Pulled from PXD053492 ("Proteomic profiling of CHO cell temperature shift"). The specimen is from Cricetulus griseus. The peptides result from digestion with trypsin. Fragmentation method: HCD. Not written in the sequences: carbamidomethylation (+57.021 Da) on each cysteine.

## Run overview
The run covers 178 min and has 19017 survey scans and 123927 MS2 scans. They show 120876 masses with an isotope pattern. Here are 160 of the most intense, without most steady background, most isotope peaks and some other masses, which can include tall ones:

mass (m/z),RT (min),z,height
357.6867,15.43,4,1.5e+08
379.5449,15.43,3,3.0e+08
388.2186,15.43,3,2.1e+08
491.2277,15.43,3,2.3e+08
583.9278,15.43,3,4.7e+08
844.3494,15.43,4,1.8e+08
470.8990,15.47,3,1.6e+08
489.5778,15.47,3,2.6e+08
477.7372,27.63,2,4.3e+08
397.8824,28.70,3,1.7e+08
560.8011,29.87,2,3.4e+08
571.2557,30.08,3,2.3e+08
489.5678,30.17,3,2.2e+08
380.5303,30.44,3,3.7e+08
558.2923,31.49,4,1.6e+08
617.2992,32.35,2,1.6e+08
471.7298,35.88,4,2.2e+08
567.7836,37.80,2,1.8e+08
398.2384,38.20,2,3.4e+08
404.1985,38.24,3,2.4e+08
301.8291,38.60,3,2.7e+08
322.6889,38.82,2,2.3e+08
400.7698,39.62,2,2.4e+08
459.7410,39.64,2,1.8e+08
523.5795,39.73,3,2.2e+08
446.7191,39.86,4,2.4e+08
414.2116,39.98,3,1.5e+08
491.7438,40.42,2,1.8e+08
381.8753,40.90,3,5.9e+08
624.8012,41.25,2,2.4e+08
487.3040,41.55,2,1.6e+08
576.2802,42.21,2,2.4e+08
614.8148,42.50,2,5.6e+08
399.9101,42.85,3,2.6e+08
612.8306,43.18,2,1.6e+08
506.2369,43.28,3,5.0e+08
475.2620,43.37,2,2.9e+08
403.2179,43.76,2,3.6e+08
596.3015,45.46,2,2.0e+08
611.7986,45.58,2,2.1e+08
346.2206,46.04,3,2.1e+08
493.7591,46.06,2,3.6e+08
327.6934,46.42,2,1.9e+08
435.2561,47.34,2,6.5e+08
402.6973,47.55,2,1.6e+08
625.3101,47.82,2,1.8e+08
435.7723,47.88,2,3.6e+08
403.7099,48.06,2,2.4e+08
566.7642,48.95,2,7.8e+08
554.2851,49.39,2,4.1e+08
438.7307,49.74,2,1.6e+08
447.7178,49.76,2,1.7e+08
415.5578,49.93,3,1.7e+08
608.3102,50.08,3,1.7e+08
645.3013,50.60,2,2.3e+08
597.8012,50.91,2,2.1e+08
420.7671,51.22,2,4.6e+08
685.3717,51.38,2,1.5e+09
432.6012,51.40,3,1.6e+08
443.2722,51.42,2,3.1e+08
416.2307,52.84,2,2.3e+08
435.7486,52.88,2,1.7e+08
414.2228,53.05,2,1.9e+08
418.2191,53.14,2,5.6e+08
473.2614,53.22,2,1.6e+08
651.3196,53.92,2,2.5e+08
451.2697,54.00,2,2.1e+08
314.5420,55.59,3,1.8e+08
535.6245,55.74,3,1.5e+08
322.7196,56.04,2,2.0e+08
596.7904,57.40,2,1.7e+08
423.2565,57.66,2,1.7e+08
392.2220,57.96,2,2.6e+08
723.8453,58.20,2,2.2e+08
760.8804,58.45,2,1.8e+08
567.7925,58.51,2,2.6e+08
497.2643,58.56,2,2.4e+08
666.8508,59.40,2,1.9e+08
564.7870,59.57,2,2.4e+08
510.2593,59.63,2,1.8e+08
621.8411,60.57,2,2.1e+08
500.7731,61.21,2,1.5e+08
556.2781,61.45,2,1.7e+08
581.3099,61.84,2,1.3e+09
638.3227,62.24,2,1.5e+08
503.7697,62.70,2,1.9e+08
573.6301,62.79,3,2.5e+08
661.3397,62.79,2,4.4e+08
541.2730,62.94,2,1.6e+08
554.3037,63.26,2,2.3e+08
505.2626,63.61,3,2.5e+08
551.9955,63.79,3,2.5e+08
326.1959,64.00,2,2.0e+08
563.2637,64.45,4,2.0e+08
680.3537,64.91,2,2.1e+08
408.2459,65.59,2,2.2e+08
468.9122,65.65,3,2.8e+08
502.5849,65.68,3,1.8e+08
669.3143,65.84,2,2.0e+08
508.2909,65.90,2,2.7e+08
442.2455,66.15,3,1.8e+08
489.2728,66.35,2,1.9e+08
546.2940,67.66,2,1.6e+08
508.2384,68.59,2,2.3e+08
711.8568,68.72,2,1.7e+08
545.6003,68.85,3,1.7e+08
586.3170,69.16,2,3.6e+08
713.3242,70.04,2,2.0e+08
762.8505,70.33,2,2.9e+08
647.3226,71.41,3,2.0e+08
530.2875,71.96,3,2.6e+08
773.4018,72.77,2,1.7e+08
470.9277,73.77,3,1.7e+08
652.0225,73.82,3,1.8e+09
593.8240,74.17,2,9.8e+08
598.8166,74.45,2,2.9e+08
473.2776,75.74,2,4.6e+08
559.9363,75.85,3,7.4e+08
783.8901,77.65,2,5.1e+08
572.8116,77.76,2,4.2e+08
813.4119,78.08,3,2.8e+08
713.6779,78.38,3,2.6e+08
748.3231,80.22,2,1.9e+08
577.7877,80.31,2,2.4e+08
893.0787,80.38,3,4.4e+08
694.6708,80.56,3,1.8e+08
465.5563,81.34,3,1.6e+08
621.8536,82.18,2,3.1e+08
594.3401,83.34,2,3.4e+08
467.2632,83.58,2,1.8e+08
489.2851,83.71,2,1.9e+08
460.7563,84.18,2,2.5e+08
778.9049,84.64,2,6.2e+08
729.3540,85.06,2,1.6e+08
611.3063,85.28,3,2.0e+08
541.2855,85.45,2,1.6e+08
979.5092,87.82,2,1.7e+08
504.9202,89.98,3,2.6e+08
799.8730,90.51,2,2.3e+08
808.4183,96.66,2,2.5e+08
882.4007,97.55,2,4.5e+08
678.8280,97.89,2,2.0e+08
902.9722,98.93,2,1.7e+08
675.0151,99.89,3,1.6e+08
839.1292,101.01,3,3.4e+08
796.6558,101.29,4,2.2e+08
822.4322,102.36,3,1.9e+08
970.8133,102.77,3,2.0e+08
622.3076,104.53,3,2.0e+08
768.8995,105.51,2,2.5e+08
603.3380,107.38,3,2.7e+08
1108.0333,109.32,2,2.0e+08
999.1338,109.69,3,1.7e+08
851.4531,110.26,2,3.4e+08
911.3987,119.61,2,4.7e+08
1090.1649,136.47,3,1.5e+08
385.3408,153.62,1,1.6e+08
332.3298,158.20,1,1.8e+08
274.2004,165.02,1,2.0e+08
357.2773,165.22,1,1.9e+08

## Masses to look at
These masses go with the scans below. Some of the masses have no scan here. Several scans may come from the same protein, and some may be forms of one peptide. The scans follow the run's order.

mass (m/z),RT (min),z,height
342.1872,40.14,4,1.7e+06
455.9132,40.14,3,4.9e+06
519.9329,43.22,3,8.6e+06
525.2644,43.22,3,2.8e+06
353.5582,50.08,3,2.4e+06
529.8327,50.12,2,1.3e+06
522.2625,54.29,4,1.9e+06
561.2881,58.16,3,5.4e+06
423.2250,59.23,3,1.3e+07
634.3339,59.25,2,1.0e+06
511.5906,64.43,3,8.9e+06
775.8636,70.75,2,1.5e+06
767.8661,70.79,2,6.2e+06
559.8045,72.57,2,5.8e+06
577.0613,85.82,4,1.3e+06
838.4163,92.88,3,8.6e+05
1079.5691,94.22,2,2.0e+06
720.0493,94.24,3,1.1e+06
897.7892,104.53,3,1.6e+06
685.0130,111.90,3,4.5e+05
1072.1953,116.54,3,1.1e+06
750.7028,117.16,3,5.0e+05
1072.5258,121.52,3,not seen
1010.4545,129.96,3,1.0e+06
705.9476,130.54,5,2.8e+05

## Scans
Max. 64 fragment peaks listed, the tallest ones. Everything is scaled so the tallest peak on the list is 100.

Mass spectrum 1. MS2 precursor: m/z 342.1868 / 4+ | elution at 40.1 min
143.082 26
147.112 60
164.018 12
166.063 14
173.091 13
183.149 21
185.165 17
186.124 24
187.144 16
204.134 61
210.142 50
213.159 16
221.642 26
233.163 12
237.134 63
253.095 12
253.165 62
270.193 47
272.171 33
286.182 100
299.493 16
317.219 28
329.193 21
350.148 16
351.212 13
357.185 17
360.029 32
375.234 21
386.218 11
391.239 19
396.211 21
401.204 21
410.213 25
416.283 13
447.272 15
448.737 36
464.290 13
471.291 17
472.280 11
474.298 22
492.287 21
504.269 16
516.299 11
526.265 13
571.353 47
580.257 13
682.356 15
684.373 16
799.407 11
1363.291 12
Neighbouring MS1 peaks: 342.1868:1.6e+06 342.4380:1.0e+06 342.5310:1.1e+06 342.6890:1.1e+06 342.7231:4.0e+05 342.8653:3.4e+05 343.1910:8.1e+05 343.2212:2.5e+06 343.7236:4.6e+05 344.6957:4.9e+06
Fragment annotation: 147.112 = y(1); 204.134 = y(2); 317.219 = y(3); 416.283 = y(4); 684.373 = y(6); 799.407 = y(7); 448.737 = y(8)++; 299.493 = y(8)+++; 270.193 = b(2); 682.356 = b(6); 410.213 = b(7)++; 186.124 = y(2)-H2O; 253.165 = b(2)-NH3; 401.204 = b(7)-H2O++; 350.148 = internal PDH; 357.185 = internal RAE; 580.257 = internal PDHMV
Peptide: LRAEPDHMVLGK (0.99)

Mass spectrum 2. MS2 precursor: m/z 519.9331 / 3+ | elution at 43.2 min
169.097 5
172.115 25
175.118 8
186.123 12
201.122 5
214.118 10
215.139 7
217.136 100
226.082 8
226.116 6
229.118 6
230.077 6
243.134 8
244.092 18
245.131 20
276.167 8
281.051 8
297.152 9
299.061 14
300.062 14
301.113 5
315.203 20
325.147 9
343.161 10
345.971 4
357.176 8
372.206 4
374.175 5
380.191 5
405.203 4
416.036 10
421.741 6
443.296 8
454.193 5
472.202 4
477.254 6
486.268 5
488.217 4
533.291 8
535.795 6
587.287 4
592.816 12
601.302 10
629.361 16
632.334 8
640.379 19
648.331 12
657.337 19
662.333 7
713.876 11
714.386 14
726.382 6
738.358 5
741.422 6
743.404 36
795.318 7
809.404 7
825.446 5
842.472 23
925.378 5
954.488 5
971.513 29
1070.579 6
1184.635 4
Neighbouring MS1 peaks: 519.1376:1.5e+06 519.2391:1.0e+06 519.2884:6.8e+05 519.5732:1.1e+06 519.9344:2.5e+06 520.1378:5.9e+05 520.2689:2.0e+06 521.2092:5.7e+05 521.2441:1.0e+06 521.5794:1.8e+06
Fragment annotation: 315.203 = y(3); 443.296 = y(4); 629.361 = y(6); 743.404 = y(7); 372.206 = y(7)++; 842.472 = y(8); 421.741 = y(8)++; 971.513 = y(9); 1070.579 = y(10); 535.795 = y(10)++; 1184.635 = y(11); 592.816 = y(11)++; 657.337 = y(12)++; 713.876 = y(13)++; 245.131 = b(2); 374.175 = b(3); 488.217 = b(4); 587.287 = b(5); 201.122 = y(2)-NH3; 726.382 = y(7)-NH3; 825.446 = y(8)-NH3; 954.488 = y(9)-NH3; 477.254 = y(9)-H2O++; 648.331 = y(12)-H2O++; 217.136 = a(2); 169.097 = internal PA; 186.123 = internal NV-CO; 214.118 = internal NV; 215.139 = internal LE-CO; 226.082 = internal EN-H2O; 229.118 = internal VE; 243.134 = internal LE; 244.092 = internal EN; 301.113 = internal NGE; 343.161 = internal ENV; 357.176 = internal LEN; 472.202 = internal ENVE
Peptide: MLENVEVNGEKPAK (0.99)

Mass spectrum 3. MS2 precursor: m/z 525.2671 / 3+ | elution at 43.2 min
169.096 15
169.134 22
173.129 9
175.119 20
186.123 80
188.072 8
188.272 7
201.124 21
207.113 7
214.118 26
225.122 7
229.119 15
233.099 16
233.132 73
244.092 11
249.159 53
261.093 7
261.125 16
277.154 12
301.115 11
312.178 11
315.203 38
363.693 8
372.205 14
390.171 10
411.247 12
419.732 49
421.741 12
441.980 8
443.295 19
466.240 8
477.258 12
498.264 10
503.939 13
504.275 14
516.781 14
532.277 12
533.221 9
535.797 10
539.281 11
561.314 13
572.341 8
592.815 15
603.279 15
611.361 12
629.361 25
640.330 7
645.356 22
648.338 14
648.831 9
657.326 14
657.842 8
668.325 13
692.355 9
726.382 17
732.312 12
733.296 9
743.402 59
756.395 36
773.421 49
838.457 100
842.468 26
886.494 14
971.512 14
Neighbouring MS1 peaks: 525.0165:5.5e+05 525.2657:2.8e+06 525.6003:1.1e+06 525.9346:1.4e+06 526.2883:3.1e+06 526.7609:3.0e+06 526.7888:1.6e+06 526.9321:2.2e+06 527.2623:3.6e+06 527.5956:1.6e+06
Relative to scan 2, this peptide measures about 16.00 Da heavier. Recurring here: scan 2's y(7), y(7)++, y(8), y(8)++, y(9), y(10)++, y(11)++ and y(12)++. Shifted by that mass: scan 2's b(2) to 261.125, b(3) to 390.171, b(5) to 603.279.
Fragment annotation: 315.203 = y(3); 443.295 = y(4); 572.341 = y(5); 629.361 = y(6); 743.402 = y(7); 372.205 = y(7)++; 842.468 = y(8); 421.741 = y(8)++; 971.512 = y(9); 535.797 = y(10)++; 592.815 = y(11)++; 657.326 = y(12)++; 261.125 = b(2); 390.171 = b(3); 603.279 = b(5); 732.312 = b(6); 201.124 = y(2)-NH3; 611.361 = y(6)-H2O; 726.382 = y(7)-NH3; 363.693 = y(7)-NH3++; 477.258 = y(9)-H2O++; 648.338 = y(12)-H2O++; 648.831 = y(12)-NH3++; 539.281 = b(5)-CH4SO; 668.325 = b(6)-CH4SO; 233.132 = a(2); 301.115 = internal NGE
Peptide: M(ox)LENVEVNGEKPAK (0.99)

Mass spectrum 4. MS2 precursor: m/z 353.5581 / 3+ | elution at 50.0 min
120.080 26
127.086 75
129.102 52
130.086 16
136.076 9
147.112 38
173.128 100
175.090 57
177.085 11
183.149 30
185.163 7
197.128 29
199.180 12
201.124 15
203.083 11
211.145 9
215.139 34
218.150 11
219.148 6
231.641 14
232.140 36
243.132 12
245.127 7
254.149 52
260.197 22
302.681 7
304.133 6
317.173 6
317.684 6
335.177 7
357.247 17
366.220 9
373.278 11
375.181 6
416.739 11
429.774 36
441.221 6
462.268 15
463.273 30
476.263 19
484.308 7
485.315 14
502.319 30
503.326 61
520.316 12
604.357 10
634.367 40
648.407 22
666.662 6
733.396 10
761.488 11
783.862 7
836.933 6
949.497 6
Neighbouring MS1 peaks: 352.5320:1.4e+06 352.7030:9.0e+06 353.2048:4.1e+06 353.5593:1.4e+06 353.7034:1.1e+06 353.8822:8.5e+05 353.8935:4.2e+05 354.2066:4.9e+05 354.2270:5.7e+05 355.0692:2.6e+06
Fragment annotation: 147.112 = y(1); 260.197 = y(2); 357.247 = y(3); 520.316 = y(4); 648.407 = y(5); 761.488 = y(6); 429.774 = y(7)++; 201.124 = b(2); 129.102 = y(1)-H2O; 130.086 = y(1)-NH3; 173.128 = a(2); 136.076 = immonium Y
Peptide: TVPIKYPLK (0.99)

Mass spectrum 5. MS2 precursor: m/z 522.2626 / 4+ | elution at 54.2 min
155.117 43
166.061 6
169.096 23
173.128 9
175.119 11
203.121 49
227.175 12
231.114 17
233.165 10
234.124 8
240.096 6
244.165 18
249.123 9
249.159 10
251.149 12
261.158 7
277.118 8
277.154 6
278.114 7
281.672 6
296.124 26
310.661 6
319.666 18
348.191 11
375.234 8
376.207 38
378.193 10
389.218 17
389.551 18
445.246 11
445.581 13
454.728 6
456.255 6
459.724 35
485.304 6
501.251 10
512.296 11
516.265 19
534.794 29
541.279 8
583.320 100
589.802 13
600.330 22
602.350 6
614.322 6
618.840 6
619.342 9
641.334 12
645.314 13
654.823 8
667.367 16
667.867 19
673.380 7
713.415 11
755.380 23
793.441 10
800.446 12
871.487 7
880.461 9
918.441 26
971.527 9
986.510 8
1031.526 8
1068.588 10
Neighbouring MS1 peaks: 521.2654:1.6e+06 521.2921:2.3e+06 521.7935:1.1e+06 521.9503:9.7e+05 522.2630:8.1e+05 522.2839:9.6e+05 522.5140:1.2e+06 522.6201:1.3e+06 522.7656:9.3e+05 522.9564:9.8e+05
Fragment annotation: 175.119 = y(1); 375.234 = y(3); 512.296 = y(4); 641.334 = y(5); 755.380 = y(6); 378.193 = y(6)++; 918.441 = y(7); 459.724 = y(7)++; 1031.526 = y(8); 516.265 = y(8)++; 589.802 = y(9)++; 251.149 = b(2); 454.728 = b(8)++; 645.314 = y(10)-H2O++
Peptide: LHKEDGVEFLYNEHTVR (0.99)

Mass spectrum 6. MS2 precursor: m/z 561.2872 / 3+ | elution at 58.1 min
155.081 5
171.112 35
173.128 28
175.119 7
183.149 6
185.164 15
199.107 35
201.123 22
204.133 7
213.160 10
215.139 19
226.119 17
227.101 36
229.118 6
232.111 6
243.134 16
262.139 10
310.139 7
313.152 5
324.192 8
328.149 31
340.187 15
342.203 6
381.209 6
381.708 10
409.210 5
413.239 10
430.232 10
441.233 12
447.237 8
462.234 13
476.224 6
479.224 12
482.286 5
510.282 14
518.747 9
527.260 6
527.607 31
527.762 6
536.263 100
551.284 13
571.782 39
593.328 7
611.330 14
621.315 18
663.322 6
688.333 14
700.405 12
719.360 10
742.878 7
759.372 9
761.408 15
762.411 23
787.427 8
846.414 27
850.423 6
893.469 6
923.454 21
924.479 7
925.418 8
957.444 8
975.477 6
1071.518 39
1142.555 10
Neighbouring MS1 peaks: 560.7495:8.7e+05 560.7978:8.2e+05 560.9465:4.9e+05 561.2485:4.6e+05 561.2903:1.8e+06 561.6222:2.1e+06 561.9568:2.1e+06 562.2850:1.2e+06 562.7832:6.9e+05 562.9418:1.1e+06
Fragment annotation: 262.139 = y(2); 409.210 = y(3); 551.284 = y(5); 688.333 = y(6); 759.372 = y(7); 846.414 = y(8); 1071.518 = y(10); 536.263 = y(10)++; 1142.555 = y(11); 571.782 = y(11)++; 621.315 = y(12)++; 527.607 = y(15)+++; 199.107 = b(2); 328.149 = b(3); 441.233 = b(4); 462.234 = y(4)-H2O; 232.111 = y(4)-NH3++; 957.444 = y(9)-NH3; 479.224 = y(9)-NH3++; 527.260 = y(10)-H2O++; 310.139 = b(3)-H2O; 593.328 = b(6)-H2O; 171.112 = a(2); 413.239 = a(4); 185.164 = internal IV-CO; 213.160 = internal IV; 215.139 = internal EI-CO; 226.119 = internal PQ; 227.101 = internal PE; 243.134 = internal EI; 313.152 = internal PQS; 324.192 = internal EIV-H2O; 340.187 = internal PEI; 342.203 = internal EIV; 527.762 = y(10)-H2O++ isotope
Peptide: TPEIVAPQSAHAAFDK (0.99)

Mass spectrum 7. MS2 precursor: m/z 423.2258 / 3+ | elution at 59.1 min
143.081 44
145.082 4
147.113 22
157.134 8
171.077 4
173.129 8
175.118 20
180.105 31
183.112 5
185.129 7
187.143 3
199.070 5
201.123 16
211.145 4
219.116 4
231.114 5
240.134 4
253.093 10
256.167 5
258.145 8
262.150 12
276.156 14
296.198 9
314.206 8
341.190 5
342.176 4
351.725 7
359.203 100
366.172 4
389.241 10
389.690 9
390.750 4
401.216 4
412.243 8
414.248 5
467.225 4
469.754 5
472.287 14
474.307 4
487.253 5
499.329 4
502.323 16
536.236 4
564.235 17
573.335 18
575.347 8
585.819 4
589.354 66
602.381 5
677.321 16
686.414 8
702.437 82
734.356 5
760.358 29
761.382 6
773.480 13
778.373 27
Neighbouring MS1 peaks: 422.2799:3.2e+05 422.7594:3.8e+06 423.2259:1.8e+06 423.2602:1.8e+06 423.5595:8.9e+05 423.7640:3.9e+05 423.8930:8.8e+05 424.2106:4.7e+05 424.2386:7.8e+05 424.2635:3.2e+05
Fragment annotation: 175.118 = y(1); 262.150 = y(2); 359.203 = y(3); 180.105 = y(3)++; 472.287 = y(4); 573.335 = y(5); 686.414 = y(6); 412.243 = y(7)++; 469.754 = y(8)++; 341.190 = y(3)-H2O; 342.176 = y(3)-NH3; 199.070 = b(2)-H2O; 564.235 = b(5)-H2O; 677.321 = b(6)-H2O; 778.373 = b(7)-H2O; 389.690 = b(7)-H2O++; 467.225 = internal DHLT
Peptide: ESIDHLTIPSR (0.99)

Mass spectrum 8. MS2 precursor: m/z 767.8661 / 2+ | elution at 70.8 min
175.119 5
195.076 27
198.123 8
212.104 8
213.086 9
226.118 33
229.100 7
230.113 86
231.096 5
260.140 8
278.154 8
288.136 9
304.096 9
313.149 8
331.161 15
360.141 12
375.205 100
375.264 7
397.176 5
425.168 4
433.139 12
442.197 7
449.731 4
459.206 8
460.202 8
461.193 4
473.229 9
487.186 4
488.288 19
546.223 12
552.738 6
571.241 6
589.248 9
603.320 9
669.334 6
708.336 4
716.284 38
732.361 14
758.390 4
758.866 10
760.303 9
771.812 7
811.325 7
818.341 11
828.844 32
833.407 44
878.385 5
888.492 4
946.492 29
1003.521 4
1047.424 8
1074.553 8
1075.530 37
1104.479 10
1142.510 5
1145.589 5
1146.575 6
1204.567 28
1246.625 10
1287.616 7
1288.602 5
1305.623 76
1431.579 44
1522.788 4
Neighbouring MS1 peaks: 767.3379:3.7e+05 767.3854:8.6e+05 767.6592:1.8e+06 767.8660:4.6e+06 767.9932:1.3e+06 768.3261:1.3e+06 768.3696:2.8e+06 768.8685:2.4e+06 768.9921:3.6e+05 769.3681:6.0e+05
Fragment annotation: 278.154 = y(2); 375.205 = y(3); 488.288 = y(4); 603.320 = y(5); 732.361 = y(6); 833.407 = y(7); 946.492 = y(8); 1075.530 = y(9); 1204.567 = y(10); 1305.623 = y(11); 230.113 = b(2); 331.161 = b(3); 460.202 = b(4); 589.248 = b(5); 260.140 = y(2)-H2O; 1287.616 = y(11)-H2O; 1288.602 = y(11)-NH3; 708.336 = y(12)-H2O++; 212.104 = b(2)-H2O; 213.086 = b(2)-NH3; 313.149 = b(3)-H2O; 442.197 = b(4)-H2O; 571.241 = b(5)-H2O; 1142.510 = b(10)-H2O; 758.866 = prec-H2O++; 229.100 = internal PM; 231.096 = internal TE; 360.141 = internal TEE; 459.206 = internal ITED
Peptide: TQTEEITEDIPMK (0.99)
Probably co-isolated: TWTAADTAAQITQR, charge 2, m/z 767.39; its peaks: 175.119 = y(1); 288.136 = b(2); 888.492 = y(8); 1003.521 = y(9); 1074.553 = y(10); 1145.589 = y(11)

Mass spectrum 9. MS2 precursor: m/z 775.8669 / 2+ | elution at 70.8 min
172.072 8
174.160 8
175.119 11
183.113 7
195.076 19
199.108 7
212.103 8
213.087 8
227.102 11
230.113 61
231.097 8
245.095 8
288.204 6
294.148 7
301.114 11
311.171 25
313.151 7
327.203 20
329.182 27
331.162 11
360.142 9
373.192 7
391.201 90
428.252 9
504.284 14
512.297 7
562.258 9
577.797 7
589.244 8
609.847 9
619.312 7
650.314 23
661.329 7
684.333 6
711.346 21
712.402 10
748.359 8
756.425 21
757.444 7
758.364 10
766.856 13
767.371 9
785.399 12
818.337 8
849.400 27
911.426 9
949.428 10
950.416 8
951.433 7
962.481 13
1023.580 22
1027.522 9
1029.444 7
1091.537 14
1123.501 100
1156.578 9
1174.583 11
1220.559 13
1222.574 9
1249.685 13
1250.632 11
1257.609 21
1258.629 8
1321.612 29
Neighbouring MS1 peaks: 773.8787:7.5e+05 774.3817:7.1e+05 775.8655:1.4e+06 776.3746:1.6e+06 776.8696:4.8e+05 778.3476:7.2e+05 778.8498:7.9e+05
Against scan 8, this peptide measures about 16.00 Da heavier. Shared peaks include scan 8's b(2), b(3) and b(5). Moved by the same mass: scan 8's y(2) to 294.148, y(3) to 391.201, y(4) to 504.284, y(5) to 619.312, y(6) to 748.359.
Fragment annotation: 294.148 = y(2); 391.201 = y(3); 504.284 = y(4); 619.312 = y(5); 748.359 = y(6); 849.400 = y(7); 962.481 = y(8); 1091.537 = y(9); 1220.559 = y(10); 1321.612 = y(11); 230.113 = b(2); 331.162 = b(3); 589.244 = b(5); 327.203 = y(3)-CH4SO; 373.192 = y(3)-H2O; 785.399 = y(7)-CH4SO; 1027.522 = y(9)-CH4SO; 1156.578 = y(10)-CH4SO; 212.103 = b(2)-H2O; 213.087 = b(2)-NH3; 313.151 = b(3)-H2O; 684.333 = b(6)-H2O; 1029.444 = b(9)-H2O; 766.856 = prec-H2O++; 360.142 = internal TEE
Peptide: TQTEEITEDIPM(ox)K (0.99)
Probably co-isolated: LSQVPDNFPDYQK, charge 2, m/z 775.87; its peaks: 329.182 = b(3); 428.252 = b(4); 650.314 = y(5); 911.426 = y(7); 1123.501 = y(9); 1222.574 = y(10)

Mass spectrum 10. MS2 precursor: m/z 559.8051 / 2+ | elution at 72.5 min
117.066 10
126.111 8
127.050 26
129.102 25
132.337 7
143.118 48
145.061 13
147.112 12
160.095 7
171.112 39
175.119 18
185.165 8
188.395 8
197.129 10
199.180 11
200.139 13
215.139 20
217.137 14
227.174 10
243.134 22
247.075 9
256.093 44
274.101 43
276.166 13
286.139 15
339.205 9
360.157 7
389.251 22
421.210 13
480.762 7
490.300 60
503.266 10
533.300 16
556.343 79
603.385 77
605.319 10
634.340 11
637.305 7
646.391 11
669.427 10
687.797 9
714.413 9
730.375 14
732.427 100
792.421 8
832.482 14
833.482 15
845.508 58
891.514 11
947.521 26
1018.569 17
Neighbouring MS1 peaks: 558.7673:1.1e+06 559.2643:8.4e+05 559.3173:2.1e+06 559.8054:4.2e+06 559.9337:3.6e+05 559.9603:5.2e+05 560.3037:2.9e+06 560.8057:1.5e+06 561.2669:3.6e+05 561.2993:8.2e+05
Fragment annotation: 175.119 = y(1); 276.166 = y(2); 389.251 = y(3); 490.300 = y(4); 603.385 = y(5); 732.427 = y(6); 845.508 = y(7); 145.061 = b(2); 274.101 = b(3); 714.413 = y(6)-H2O; 127.050 = b(2)-H2O; 256.093 = b(3)-H2O; 117.066 = a(2); 197.129 = internal LT-H2O; 215.139 = internal LT; 243.134 = internal EL
Peptide: GSELELTLTR (0.99)
Probably co-isolated: VADYIPQLAK, charge 2, m/z 559.32; its peaks: 147.112 = y(1); 171.112 = b(2); 286.139 = b(3); 556.343 = y(5); 669.427 = y(6); 947.521 = y(8)

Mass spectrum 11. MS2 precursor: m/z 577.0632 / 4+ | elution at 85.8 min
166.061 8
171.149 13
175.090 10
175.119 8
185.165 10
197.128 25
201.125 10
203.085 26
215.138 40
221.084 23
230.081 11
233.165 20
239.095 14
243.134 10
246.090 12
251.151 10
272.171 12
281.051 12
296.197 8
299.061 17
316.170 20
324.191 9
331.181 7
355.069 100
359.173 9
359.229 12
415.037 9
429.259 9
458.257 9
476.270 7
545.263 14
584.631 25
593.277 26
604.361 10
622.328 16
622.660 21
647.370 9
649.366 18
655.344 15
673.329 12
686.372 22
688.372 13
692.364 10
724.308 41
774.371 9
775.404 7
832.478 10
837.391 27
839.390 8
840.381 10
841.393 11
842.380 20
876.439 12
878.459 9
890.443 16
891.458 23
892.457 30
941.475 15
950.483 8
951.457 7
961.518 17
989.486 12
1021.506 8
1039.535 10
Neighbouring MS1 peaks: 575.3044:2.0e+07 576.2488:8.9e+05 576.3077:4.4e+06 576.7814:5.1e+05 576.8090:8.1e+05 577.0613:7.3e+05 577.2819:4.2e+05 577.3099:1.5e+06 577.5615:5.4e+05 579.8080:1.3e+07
Fragment annotation: 476.270 = y(4); 604.361 = y(5); 359.229 = y(6)++; 832.478 = y(7); 961.518 = y(8); 686.372 = y(12)++; 876.439 = y(15)++; 584.631 = y(15)+++; 622.328 = y(16)+++; 655.344 = y(17)+++; 688.372 = y(18)+++; 243.134 = b(2); 458.257 = y(4)-H2O; 324.191 = b(3)-H2O; 950.483 = b(17)-NH3++; 215.138 = a(2); 622.660 = y(16)+++ isotope
Peptide: EIVVIHQDPEALEDIKSLEK (0.99)

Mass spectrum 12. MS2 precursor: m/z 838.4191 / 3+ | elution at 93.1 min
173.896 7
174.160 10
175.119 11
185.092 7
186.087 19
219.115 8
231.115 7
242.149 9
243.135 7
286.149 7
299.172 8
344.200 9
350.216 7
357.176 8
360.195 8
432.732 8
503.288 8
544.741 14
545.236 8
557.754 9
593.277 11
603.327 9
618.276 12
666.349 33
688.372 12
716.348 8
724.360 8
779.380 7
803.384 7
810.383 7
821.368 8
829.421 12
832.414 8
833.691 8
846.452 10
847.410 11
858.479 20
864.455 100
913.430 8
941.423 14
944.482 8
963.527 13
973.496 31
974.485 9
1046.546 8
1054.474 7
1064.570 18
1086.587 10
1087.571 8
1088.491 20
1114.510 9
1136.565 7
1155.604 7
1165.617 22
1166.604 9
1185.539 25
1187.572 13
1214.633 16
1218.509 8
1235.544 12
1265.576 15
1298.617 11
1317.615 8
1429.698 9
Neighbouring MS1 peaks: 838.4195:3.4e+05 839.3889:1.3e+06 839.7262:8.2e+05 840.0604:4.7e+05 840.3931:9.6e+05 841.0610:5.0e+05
Fragment annotation: 666.349 = y(6); 864.455 = y(8); 432.732 = y(8)++; 963.527 = y(9); 1064.570 = y(10); 1165.617 = y(11); 186.087 = b(2); 1235.544 = b(12); 846.452 = y(8)-H2O; 1218.509 = b(12)-NH3; 832.414 = prec-H2O+++
Peptide: NAGPNTNGSQFFITTVPTPHLDGK (0.90)

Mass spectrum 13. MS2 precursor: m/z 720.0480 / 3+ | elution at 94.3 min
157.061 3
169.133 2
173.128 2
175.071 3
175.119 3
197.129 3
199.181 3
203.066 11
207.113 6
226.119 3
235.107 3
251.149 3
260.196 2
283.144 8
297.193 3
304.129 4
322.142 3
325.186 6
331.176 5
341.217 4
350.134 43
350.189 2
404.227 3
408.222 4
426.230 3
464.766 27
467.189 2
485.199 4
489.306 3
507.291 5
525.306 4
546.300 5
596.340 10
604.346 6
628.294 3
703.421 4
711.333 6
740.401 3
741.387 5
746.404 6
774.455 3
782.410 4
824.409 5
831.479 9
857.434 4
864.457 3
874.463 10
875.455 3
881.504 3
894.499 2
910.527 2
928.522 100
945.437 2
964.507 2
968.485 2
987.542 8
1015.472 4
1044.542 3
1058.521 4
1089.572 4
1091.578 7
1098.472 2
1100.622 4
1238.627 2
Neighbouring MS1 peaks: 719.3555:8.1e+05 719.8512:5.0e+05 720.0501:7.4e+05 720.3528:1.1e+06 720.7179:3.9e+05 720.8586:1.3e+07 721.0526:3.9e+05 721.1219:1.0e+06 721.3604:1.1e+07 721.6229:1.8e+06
Fragment annotation: 260.196 = y(2); 489.306 = y(4); 746.404 = y(6); 874.463 = y(7); 987.542 = y(8); 1100.622 = y(9); 864.457 = y(15)++; 235.107 = b(2); 945.437 = b(9); 1058.521 = b(10); 857.434 = y(7)-NH3; 207.113 = a(2)
Peptide: AYPVPTSDNILIQEQTQLK (0.90)

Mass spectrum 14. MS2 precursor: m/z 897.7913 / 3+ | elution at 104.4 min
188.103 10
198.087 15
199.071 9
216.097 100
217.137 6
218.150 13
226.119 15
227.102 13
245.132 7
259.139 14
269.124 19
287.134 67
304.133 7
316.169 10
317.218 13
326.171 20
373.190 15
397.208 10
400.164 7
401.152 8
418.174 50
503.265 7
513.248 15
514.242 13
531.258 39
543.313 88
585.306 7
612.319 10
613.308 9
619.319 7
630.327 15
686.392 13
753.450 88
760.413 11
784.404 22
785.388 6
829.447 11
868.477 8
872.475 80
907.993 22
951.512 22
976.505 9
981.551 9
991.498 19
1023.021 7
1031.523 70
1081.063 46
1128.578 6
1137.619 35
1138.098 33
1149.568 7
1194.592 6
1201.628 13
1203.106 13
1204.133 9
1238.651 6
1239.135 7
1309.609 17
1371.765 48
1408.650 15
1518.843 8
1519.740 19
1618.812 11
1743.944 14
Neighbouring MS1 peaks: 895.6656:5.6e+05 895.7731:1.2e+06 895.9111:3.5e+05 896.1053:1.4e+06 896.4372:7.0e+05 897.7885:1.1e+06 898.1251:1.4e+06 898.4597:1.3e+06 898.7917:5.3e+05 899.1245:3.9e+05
Fragment annotation: 218.150 = y(2); 317.218 = y(3); 543.313 = y(5); 753.450 = y(7); 868.477 = y(8); 981.551 = y(9); 1371.765 = y(13); 686.392 = y(13)++; 1518.843 = y(14); 1743.944 = y(16); 872.475 = y(16)++; 907.993 = y(17)++; 951.512 = y(18)++; 1031.523 = y(19)++; 1081.063 = y(20)++; 1203.106 = y(22)++; 1238.651 = y(23)++; 216.097 = b(2); 287.134 = b(3); 418.174 = b(4); 531.258 = b(5); 630.327 = b(6); 1023.021 = y(19)-NH3++; 1194.592 = y(22)-NH3++; 198.087 = b(2)-H2O; 199.071 = b(2)-NH3; 269.124 = b(3)-H2O; 400.164 = b(4)-H2O; 401.152 = b(4)-NH3; 513.248 = b(5)-H2O; 612.319 = b(6)-H2O; 613.308 = b(6)-NH3; 188.103 = a(2); 259.139 = a(3); 503.265 = a(5); 217.137 = internal ML-CO; 226.119 = internal PQ; 227.102 = internal PE; 245.132 = internal ML; 304.133 = internal TAM; 316.169 = internal AML; 326.171 = internal IDP; 373.190 = internal LVC; 397.208 = internal PEVA; 619.319 = internal PHGVID
Peptide: NTAMLVCSAPQFPHGVIDPIPEVAK (0.99)

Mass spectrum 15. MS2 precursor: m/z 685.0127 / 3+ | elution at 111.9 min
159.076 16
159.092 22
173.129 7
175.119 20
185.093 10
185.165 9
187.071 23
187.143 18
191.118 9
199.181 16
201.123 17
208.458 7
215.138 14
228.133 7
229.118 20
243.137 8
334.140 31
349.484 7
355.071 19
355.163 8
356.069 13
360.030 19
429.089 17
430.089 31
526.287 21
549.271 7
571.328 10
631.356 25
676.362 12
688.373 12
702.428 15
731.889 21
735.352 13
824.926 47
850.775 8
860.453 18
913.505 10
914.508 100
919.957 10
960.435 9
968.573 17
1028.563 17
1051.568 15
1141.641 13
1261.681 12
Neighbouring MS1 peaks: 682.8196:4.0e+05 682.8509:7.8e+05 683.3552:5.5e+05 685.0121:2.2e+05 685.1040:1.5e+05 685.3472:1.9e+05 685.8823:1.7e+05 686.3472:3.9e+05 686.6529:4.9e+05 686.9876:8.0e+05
Fragment annotation: 175.119 = y(1); 702.428 = y(6); 914.508 = y(8); 1051.568 = y(9); 526.287 = y(9)++; 631.356 = y(11)++; 688.373 = y(12)++; 731.889 = y(13)++; 824.926 = y(14)++; 860.453 = y(15)++; 187.071 = b(2); 334.140 = b(3); 159.076 = a(2); 201.123 = internal DI-CO; 229.118 = internal DI; 159.092 = immonium W
Peptide: GEFAWSNPLHPDIFPGLR (0.99)

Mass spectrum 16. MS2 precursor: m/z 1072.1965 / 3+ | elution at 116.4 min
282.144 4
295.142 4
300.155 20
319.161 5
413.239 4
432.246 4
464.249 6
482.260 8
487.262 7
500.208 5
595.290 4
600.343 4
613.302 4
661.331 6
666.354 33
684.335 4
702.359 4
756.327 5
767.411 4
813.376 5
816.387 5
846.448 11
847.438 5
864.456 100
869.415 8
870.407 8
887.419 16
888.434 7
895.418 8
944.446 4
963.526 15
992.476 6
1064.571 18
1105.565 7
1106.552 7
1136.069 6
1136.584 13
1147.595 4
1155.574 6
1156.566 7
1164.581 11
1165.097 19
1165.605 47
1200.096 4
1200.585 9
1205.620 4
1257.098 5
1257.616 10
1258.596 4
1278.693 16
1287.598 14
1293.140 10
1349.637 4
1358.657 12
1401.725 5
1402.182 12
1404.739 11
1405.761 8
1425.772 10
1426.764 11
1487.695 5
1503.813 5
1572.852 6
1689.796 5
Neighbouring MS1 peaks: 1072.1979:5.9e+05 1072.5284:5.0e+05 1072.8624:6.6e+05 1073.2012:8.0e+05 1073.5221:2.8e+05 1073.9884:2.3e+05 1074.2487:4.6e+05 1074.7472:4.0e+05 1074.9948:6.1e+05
Relative to scan 12, the neutral mass is about 701.33 Da heavier. Recurring here: that scan's y(6), y(8), y(9), y(10) and y(11). Shifted by that mass: scan 12's b(2) to 887.419 (b(9) here).
Fragment annotation: 319.161 = y(3); 432.246 = y(4); 666.354 = y(6); 767.411 = y(7); 864.456 = y(8); 963.526 = y(9); 482.260 = y(9)++; 1064.571 = y(10); 1165.605 = y(11); 1278.693 = y(12); 1425.772 = y(13); 1572.852 = y(14); 1136.069 = y(21)++; 1164.581 = y(22)++; 1200.096 = y(23)++; 300.155 = b(3); 413.239 = b(4); 702.359 = b(7); 816.387 = b(8); 887.419 = b(9); 944.446 = b(10); 846.448 = y(8)-H2O; 847.438 = y(8)-NH3; 1147.595 = y(11)-H2O; 1155.574 = y(22)-H2O++; 1349.637 = y(26)-NH3++; 282.144 = b(3)-H2O; 613.302 = b(6)-H2O; 684.335 = b(7)-H2O; 869.415 = b(9)-H2O; 870.407 = b(9)-NH3; 295.142 = internal FF; 661.331 = internal PTPHLD; 1426.764 = y(13) isotope
Peptide: EGLLSMANAGPNTNGSQFFITTVPTPHLDGK (0.99)

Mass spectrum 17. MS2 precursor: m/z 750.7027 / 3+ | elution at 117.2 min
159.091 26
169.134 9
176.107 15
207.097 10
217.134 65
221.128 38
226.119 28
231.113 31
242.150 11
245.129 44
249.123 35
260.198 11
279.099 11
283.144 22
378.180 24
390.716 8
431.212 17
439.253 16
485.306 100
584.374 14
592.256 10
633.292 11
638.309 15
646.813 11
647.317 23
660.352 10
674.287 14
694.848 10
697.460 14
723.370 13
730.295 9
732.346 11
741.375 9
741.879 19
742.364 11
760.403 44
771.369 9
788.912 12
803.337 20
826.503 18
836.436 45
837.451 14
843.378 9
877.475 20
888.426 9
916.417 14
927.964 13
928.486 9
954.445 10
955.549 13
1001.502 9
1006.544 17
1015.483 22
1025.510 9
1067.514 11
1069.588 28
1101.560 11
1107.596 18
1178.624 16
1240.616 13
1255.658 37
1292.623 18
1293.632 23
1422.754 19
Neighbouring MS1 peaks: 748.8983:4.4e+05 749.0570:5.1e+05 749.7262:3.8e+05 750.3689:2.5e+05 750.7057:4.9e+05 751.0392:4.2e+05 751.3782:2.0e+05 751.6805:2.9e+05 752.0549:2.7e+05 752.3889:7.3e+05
Fragment annotation: 836.436 = y(7); 1006.544 = y(9); 1107.596 = y(10); 1178.624 = y(11); 1422.754 = y(13); 760.403 = y(14)++; 788.912 = y(15)++; 927.964 = y(17)++; 1001.502 = y(18)++; 249.123 = b(2); 674.287 = b(5); 231.113 = b(2)-H2O; 378.180 = b(3)-H2O; 221.128 = a(2)
Peptide: FTFYDGPPFATGLPHYGHIL (0.90)

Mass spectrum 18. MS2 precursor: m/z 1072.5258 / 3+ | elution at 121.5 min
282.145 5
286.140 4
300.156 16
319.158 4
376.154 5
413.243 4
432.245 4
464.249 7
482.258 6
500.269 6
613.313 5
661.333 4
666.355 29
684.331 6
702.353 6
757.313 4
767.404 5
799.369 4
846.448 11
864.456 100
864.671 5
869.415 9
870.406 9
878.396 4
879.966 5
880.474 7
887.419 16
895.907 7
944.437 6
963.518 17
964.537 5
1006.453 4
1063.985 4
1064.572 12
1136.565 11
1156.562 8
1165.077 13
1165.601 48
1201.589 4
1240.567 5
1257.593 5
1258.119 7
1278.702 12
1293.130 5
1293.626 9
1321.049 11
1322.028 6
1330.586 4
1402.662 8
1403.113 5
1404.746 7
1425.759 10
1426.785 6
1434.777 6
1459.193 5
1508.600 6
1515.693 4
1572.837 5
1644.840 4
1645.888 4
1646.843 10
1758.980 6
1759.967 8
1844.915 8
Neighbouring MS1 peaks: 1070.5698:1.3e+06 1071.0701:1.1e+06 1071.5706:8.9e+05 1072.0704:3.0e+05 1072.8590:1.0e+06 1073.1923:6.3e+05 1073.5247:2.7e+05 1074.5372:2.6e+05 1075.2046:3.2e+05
Against scan 16, this peptide measures about 0.99 Da heavier. Recurring here: scan 16's y(8), y(9), y(9)++, y(10), y(11), y(12), y(13) and y(14). Shifted by that mass, divided by the ion's charge: that scan's y(21)++ to 1136.565, y(22)++ to 1165.077.
Fragment annotation: 319.158 = y(3); 432.245 = y(4); 666.355 = y(6); 767.404 = y(7); 864.456 = y(8); 963.518 = y(9); 482.258 = y(9)++; 1064.572 = y(10); 1165.601 = y(11); 1278.702 = y(12); 1425.759 = y(13); 1572.837 = y(14); 1136.565 = y(21)++; 1165.077 = y(22)++; 1257.593 = y(24)++; 1293.130 = y(25)++; 300.156 = b(3); 413.243 = b(4); 500.269 = b(5); 702.353 = b(7); 887.419 = b(9); 944.437 = b(10); 1515.693 = b(16); 846.448 = y(8)-H2O; 1156.562 = y(22)-NH3++; 282.145 = b(3)-H2O; 613.313 = b(6)-H2O; 684.331 = b(7)-H2O; 799.369 = b(8)-NH3; 869.415 = b(9)-H2O; 870.406 = b(9)-NH3; 286.140 = internal LDG; 661.333 = internal PTPHLD; 1293.626 = y(25)++ isotope
Peptide: EGLLSMANAGPNTN(deam)GSQFFITTVPTPHLDGK (0.85) or EGLLSMANAGPN(deam)TNGSQFFITTVPTPHLDGK (0.05) or EGLLSMANAGPNTNGSQ(deam)FFITTVPTPHLDGK (0.05)
These differ only in where the modification sits.

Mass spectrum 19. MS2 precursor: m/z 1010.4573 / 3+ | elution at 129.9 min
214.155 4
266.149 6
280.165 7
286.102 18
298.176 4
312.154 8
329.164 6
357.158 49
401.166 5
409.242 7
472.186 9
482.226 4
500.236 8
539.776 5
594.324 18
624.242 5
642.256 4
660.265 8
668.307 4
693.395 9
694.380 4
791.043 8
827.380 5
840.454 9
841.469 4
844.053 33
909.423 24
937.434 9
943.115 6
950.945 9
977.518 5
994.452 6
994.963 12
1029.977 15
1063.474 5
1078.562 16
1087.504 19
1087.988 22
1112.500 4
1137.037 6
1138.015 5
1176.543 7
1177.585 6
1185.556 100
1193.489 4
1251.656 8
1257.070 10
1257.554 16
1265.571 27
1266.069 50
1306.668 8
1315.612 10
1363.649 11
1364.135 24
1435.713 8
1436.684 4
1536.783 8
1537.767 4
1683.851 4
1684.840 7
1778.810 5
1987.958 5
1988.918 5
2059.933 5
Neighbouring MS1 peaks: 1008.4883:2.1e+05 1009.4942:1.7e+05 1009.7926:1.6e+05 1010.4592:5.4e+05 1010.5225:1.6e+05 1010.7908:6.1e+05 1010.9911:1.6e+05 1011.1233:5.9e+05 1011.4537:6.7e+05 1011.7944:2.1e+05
Fragment annotation: 409.242 = y(3); 594.324 = y(5); 693.395 = y(6); 840.454 = y(7); 977.518 = y(8); 1078.562 = y(9); 1306.668 = y(11); 1435.713 = y(12); 1536.783 = y(13); 1683.851 = y(14); 950.945 = y(16)++; 1987.958 = y(17); 994.452 = y(17)++; 1029.977 = y(18)++; 1087.504 = y(19)++; 1137.037 = y(20)++; 1185.556 = y(21)++; 1265.571 = y(22)++; 1363.649 = y(24)++; 909.423 = y(24)+++; 401.166 = b(4); 500.236 = b(5); 660.265 = b(6); 1176.543 = y(21)-H2O++; 1257.070 = y(22)-NH3++; 286.102 = b(3)-H2O; 482.226 = b(5)-H2O; 642.256 = b(6)-H2O; 280.165 = internal TPV-H2O; 298.176 = internal TPV; 312.154 = internal PVD; 357.158 = internal PVC; 472.186 = internal CPVD; 668.307 = internal PVCPVD; 1266.069 = y(22)++ isotope; 1684.840 = y(14) isotope
Peptide: DSTPVCPVDASGCFTEEVTHFVGQYVK (0.99)

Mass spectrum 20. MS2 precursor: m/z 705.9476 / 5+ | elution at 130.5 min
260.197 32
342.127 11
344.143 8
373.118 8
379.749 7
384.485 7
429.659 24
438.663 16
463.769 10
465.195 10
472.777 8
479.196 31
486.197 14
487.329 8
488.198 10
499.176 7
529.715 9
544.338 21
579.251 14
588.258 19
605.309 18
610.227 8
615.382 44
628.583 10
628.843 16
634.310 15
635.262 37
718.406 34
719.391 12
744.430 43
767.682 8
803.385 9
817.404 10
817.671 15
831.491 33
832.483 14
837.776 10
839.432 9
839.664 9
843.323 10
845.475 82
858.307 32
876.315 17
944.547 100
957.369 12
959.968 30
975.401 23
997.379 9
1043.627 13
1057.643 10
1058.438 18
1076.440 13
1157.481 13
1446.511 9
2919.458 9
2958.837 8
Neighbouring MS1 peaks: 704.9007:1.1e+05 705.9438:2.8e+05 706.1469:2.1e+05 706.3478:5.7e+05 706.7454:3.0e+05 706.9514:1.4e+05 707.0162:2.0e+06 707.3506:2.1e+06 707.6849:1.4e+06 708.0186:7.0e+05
Fragment annotation: 260.197 = y(2); 605.309 = y(5); 718.406 = y(6); 831.491 = y(7); 944.547 = y(8); 472.777 = y(8)++; 1057.643 = y(9); 837.776 = y(22)+++; 997.379 = b(10)-H2O; 499.176 = b(10)-H2O++
Peptide: DGSGDSHPDFPEDADIDLKDVDKILLITEDLK (0.60)

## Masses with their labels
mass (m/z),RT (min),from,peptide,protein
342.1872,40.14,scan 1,LRAEPDHMVLGK,Iars1
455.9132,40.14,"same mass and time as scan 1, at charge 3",LRAEPDHMVLGK,Iars1
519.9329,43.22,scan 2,MLENVEVNGEKPAK,Peptidyl-prolyl cis-trans isomerase D (A0A3L7IHP4)
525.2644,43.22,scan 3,M(ox)LENVEVNGEKPAK,Peptidyl-prolyl cis-trans isomerase D (A0A3L7IHP4)
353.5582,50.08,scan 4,TVPIKYPLK,Iars1
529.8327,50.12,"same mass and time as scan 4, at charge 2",TVPIKYPLK,Iars1
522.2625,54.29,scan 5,LHKEDGVEFLYNEHTVR,Iars1
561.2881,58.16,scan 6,TPEIVAPQSAHAAFDK,Sgpl1
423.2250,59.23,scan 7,ESIDHLTIPSR,Iars1
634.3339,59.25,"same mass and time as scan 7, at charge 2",ESIDHLTIPSR,Iars1
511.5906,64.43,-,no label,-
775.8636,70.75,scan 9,TQTEEITEDIPM(ox)K,Iars1
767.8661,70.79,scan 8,TQTEEITEDIPMK,Iars1
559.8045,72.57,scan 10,GSELELTLTR,Iars1
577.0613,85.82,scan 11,EIVVIHQDPEALEDIKSLEK,Iars1
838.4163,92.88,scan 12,NAGPNTNGSQFFITTVPTPHLDGK,Peptidyl-prolyl cis-trans isomerase D (A0A3L7IHP4)
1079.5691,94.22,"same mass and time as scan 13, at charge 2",AYPVPTSDNILIQEQTQLK,Iars1
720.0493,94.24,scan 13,AYPVPTSDNILIQEQTQLK,Iars1
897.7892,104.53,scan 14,NTAMLVCSAPQFPHGVIDPIPEVAK,Sgpl1
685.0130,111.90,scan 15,GEFAWSNPLHPDIFPGLR,Sgpl1
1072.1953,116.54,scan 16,EGLLSMANAGPNTNGSQFFITTVPTPHLDGK,Peptidyl-prolyl cis-trans isomerase D (A0A3L7IHP4)
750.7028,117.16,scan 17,FTFYDGPPFATGLPHYGHIL,Iars1
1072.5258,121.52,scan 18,EGLLSMANAGPNTN(deam)GSQFFITTVPTPHLDGK (site uncertain),Peptidyl-prolyl cis-trans isomerase D (A0A3L7IHP4)
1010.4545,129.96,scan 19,DSTPVCPVDASGCFTEEVTHFVGQYVK,Iars1
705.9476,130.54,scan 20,DGSGDSHPDFPEDADIDLKDVDKILLITEDLK (uncertain),"Peptidyl-prolyl cis-trans isomerase D (A0A3L7IHP4), if the peptide is right"

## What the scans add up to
- Scans 1, 4, 5, 7, 8, 9, 10, 11, 13, 17 and 19: 10 peptides of Isoleucine--tRNA ligase, cytoplasmic (Iars1, G3HP24). These scans cover residues 41-60, 345-371, 501-511, 670-686, 840-868, 892-903, 1043-1071 and 1232-1244 of its 1262 residues.
- Scans 2, 3, 12, 16 and 18: 3 peptides of Peptidyl-prolyl cis-trans isomerase D (LOC100752921, A0A3L7IHP4). These scans cover residues 115-145 and 161-174 of its 370 residues. Scan 20 may belong here too.
- Scans 6, 14 and 15: 3 peptides of Sphingosine-1-phosphate lyase 1 (Sgpl1, A0A9J7F126). These scans cover residues 233-250, 300-315 and 347-371 of its 636 residues.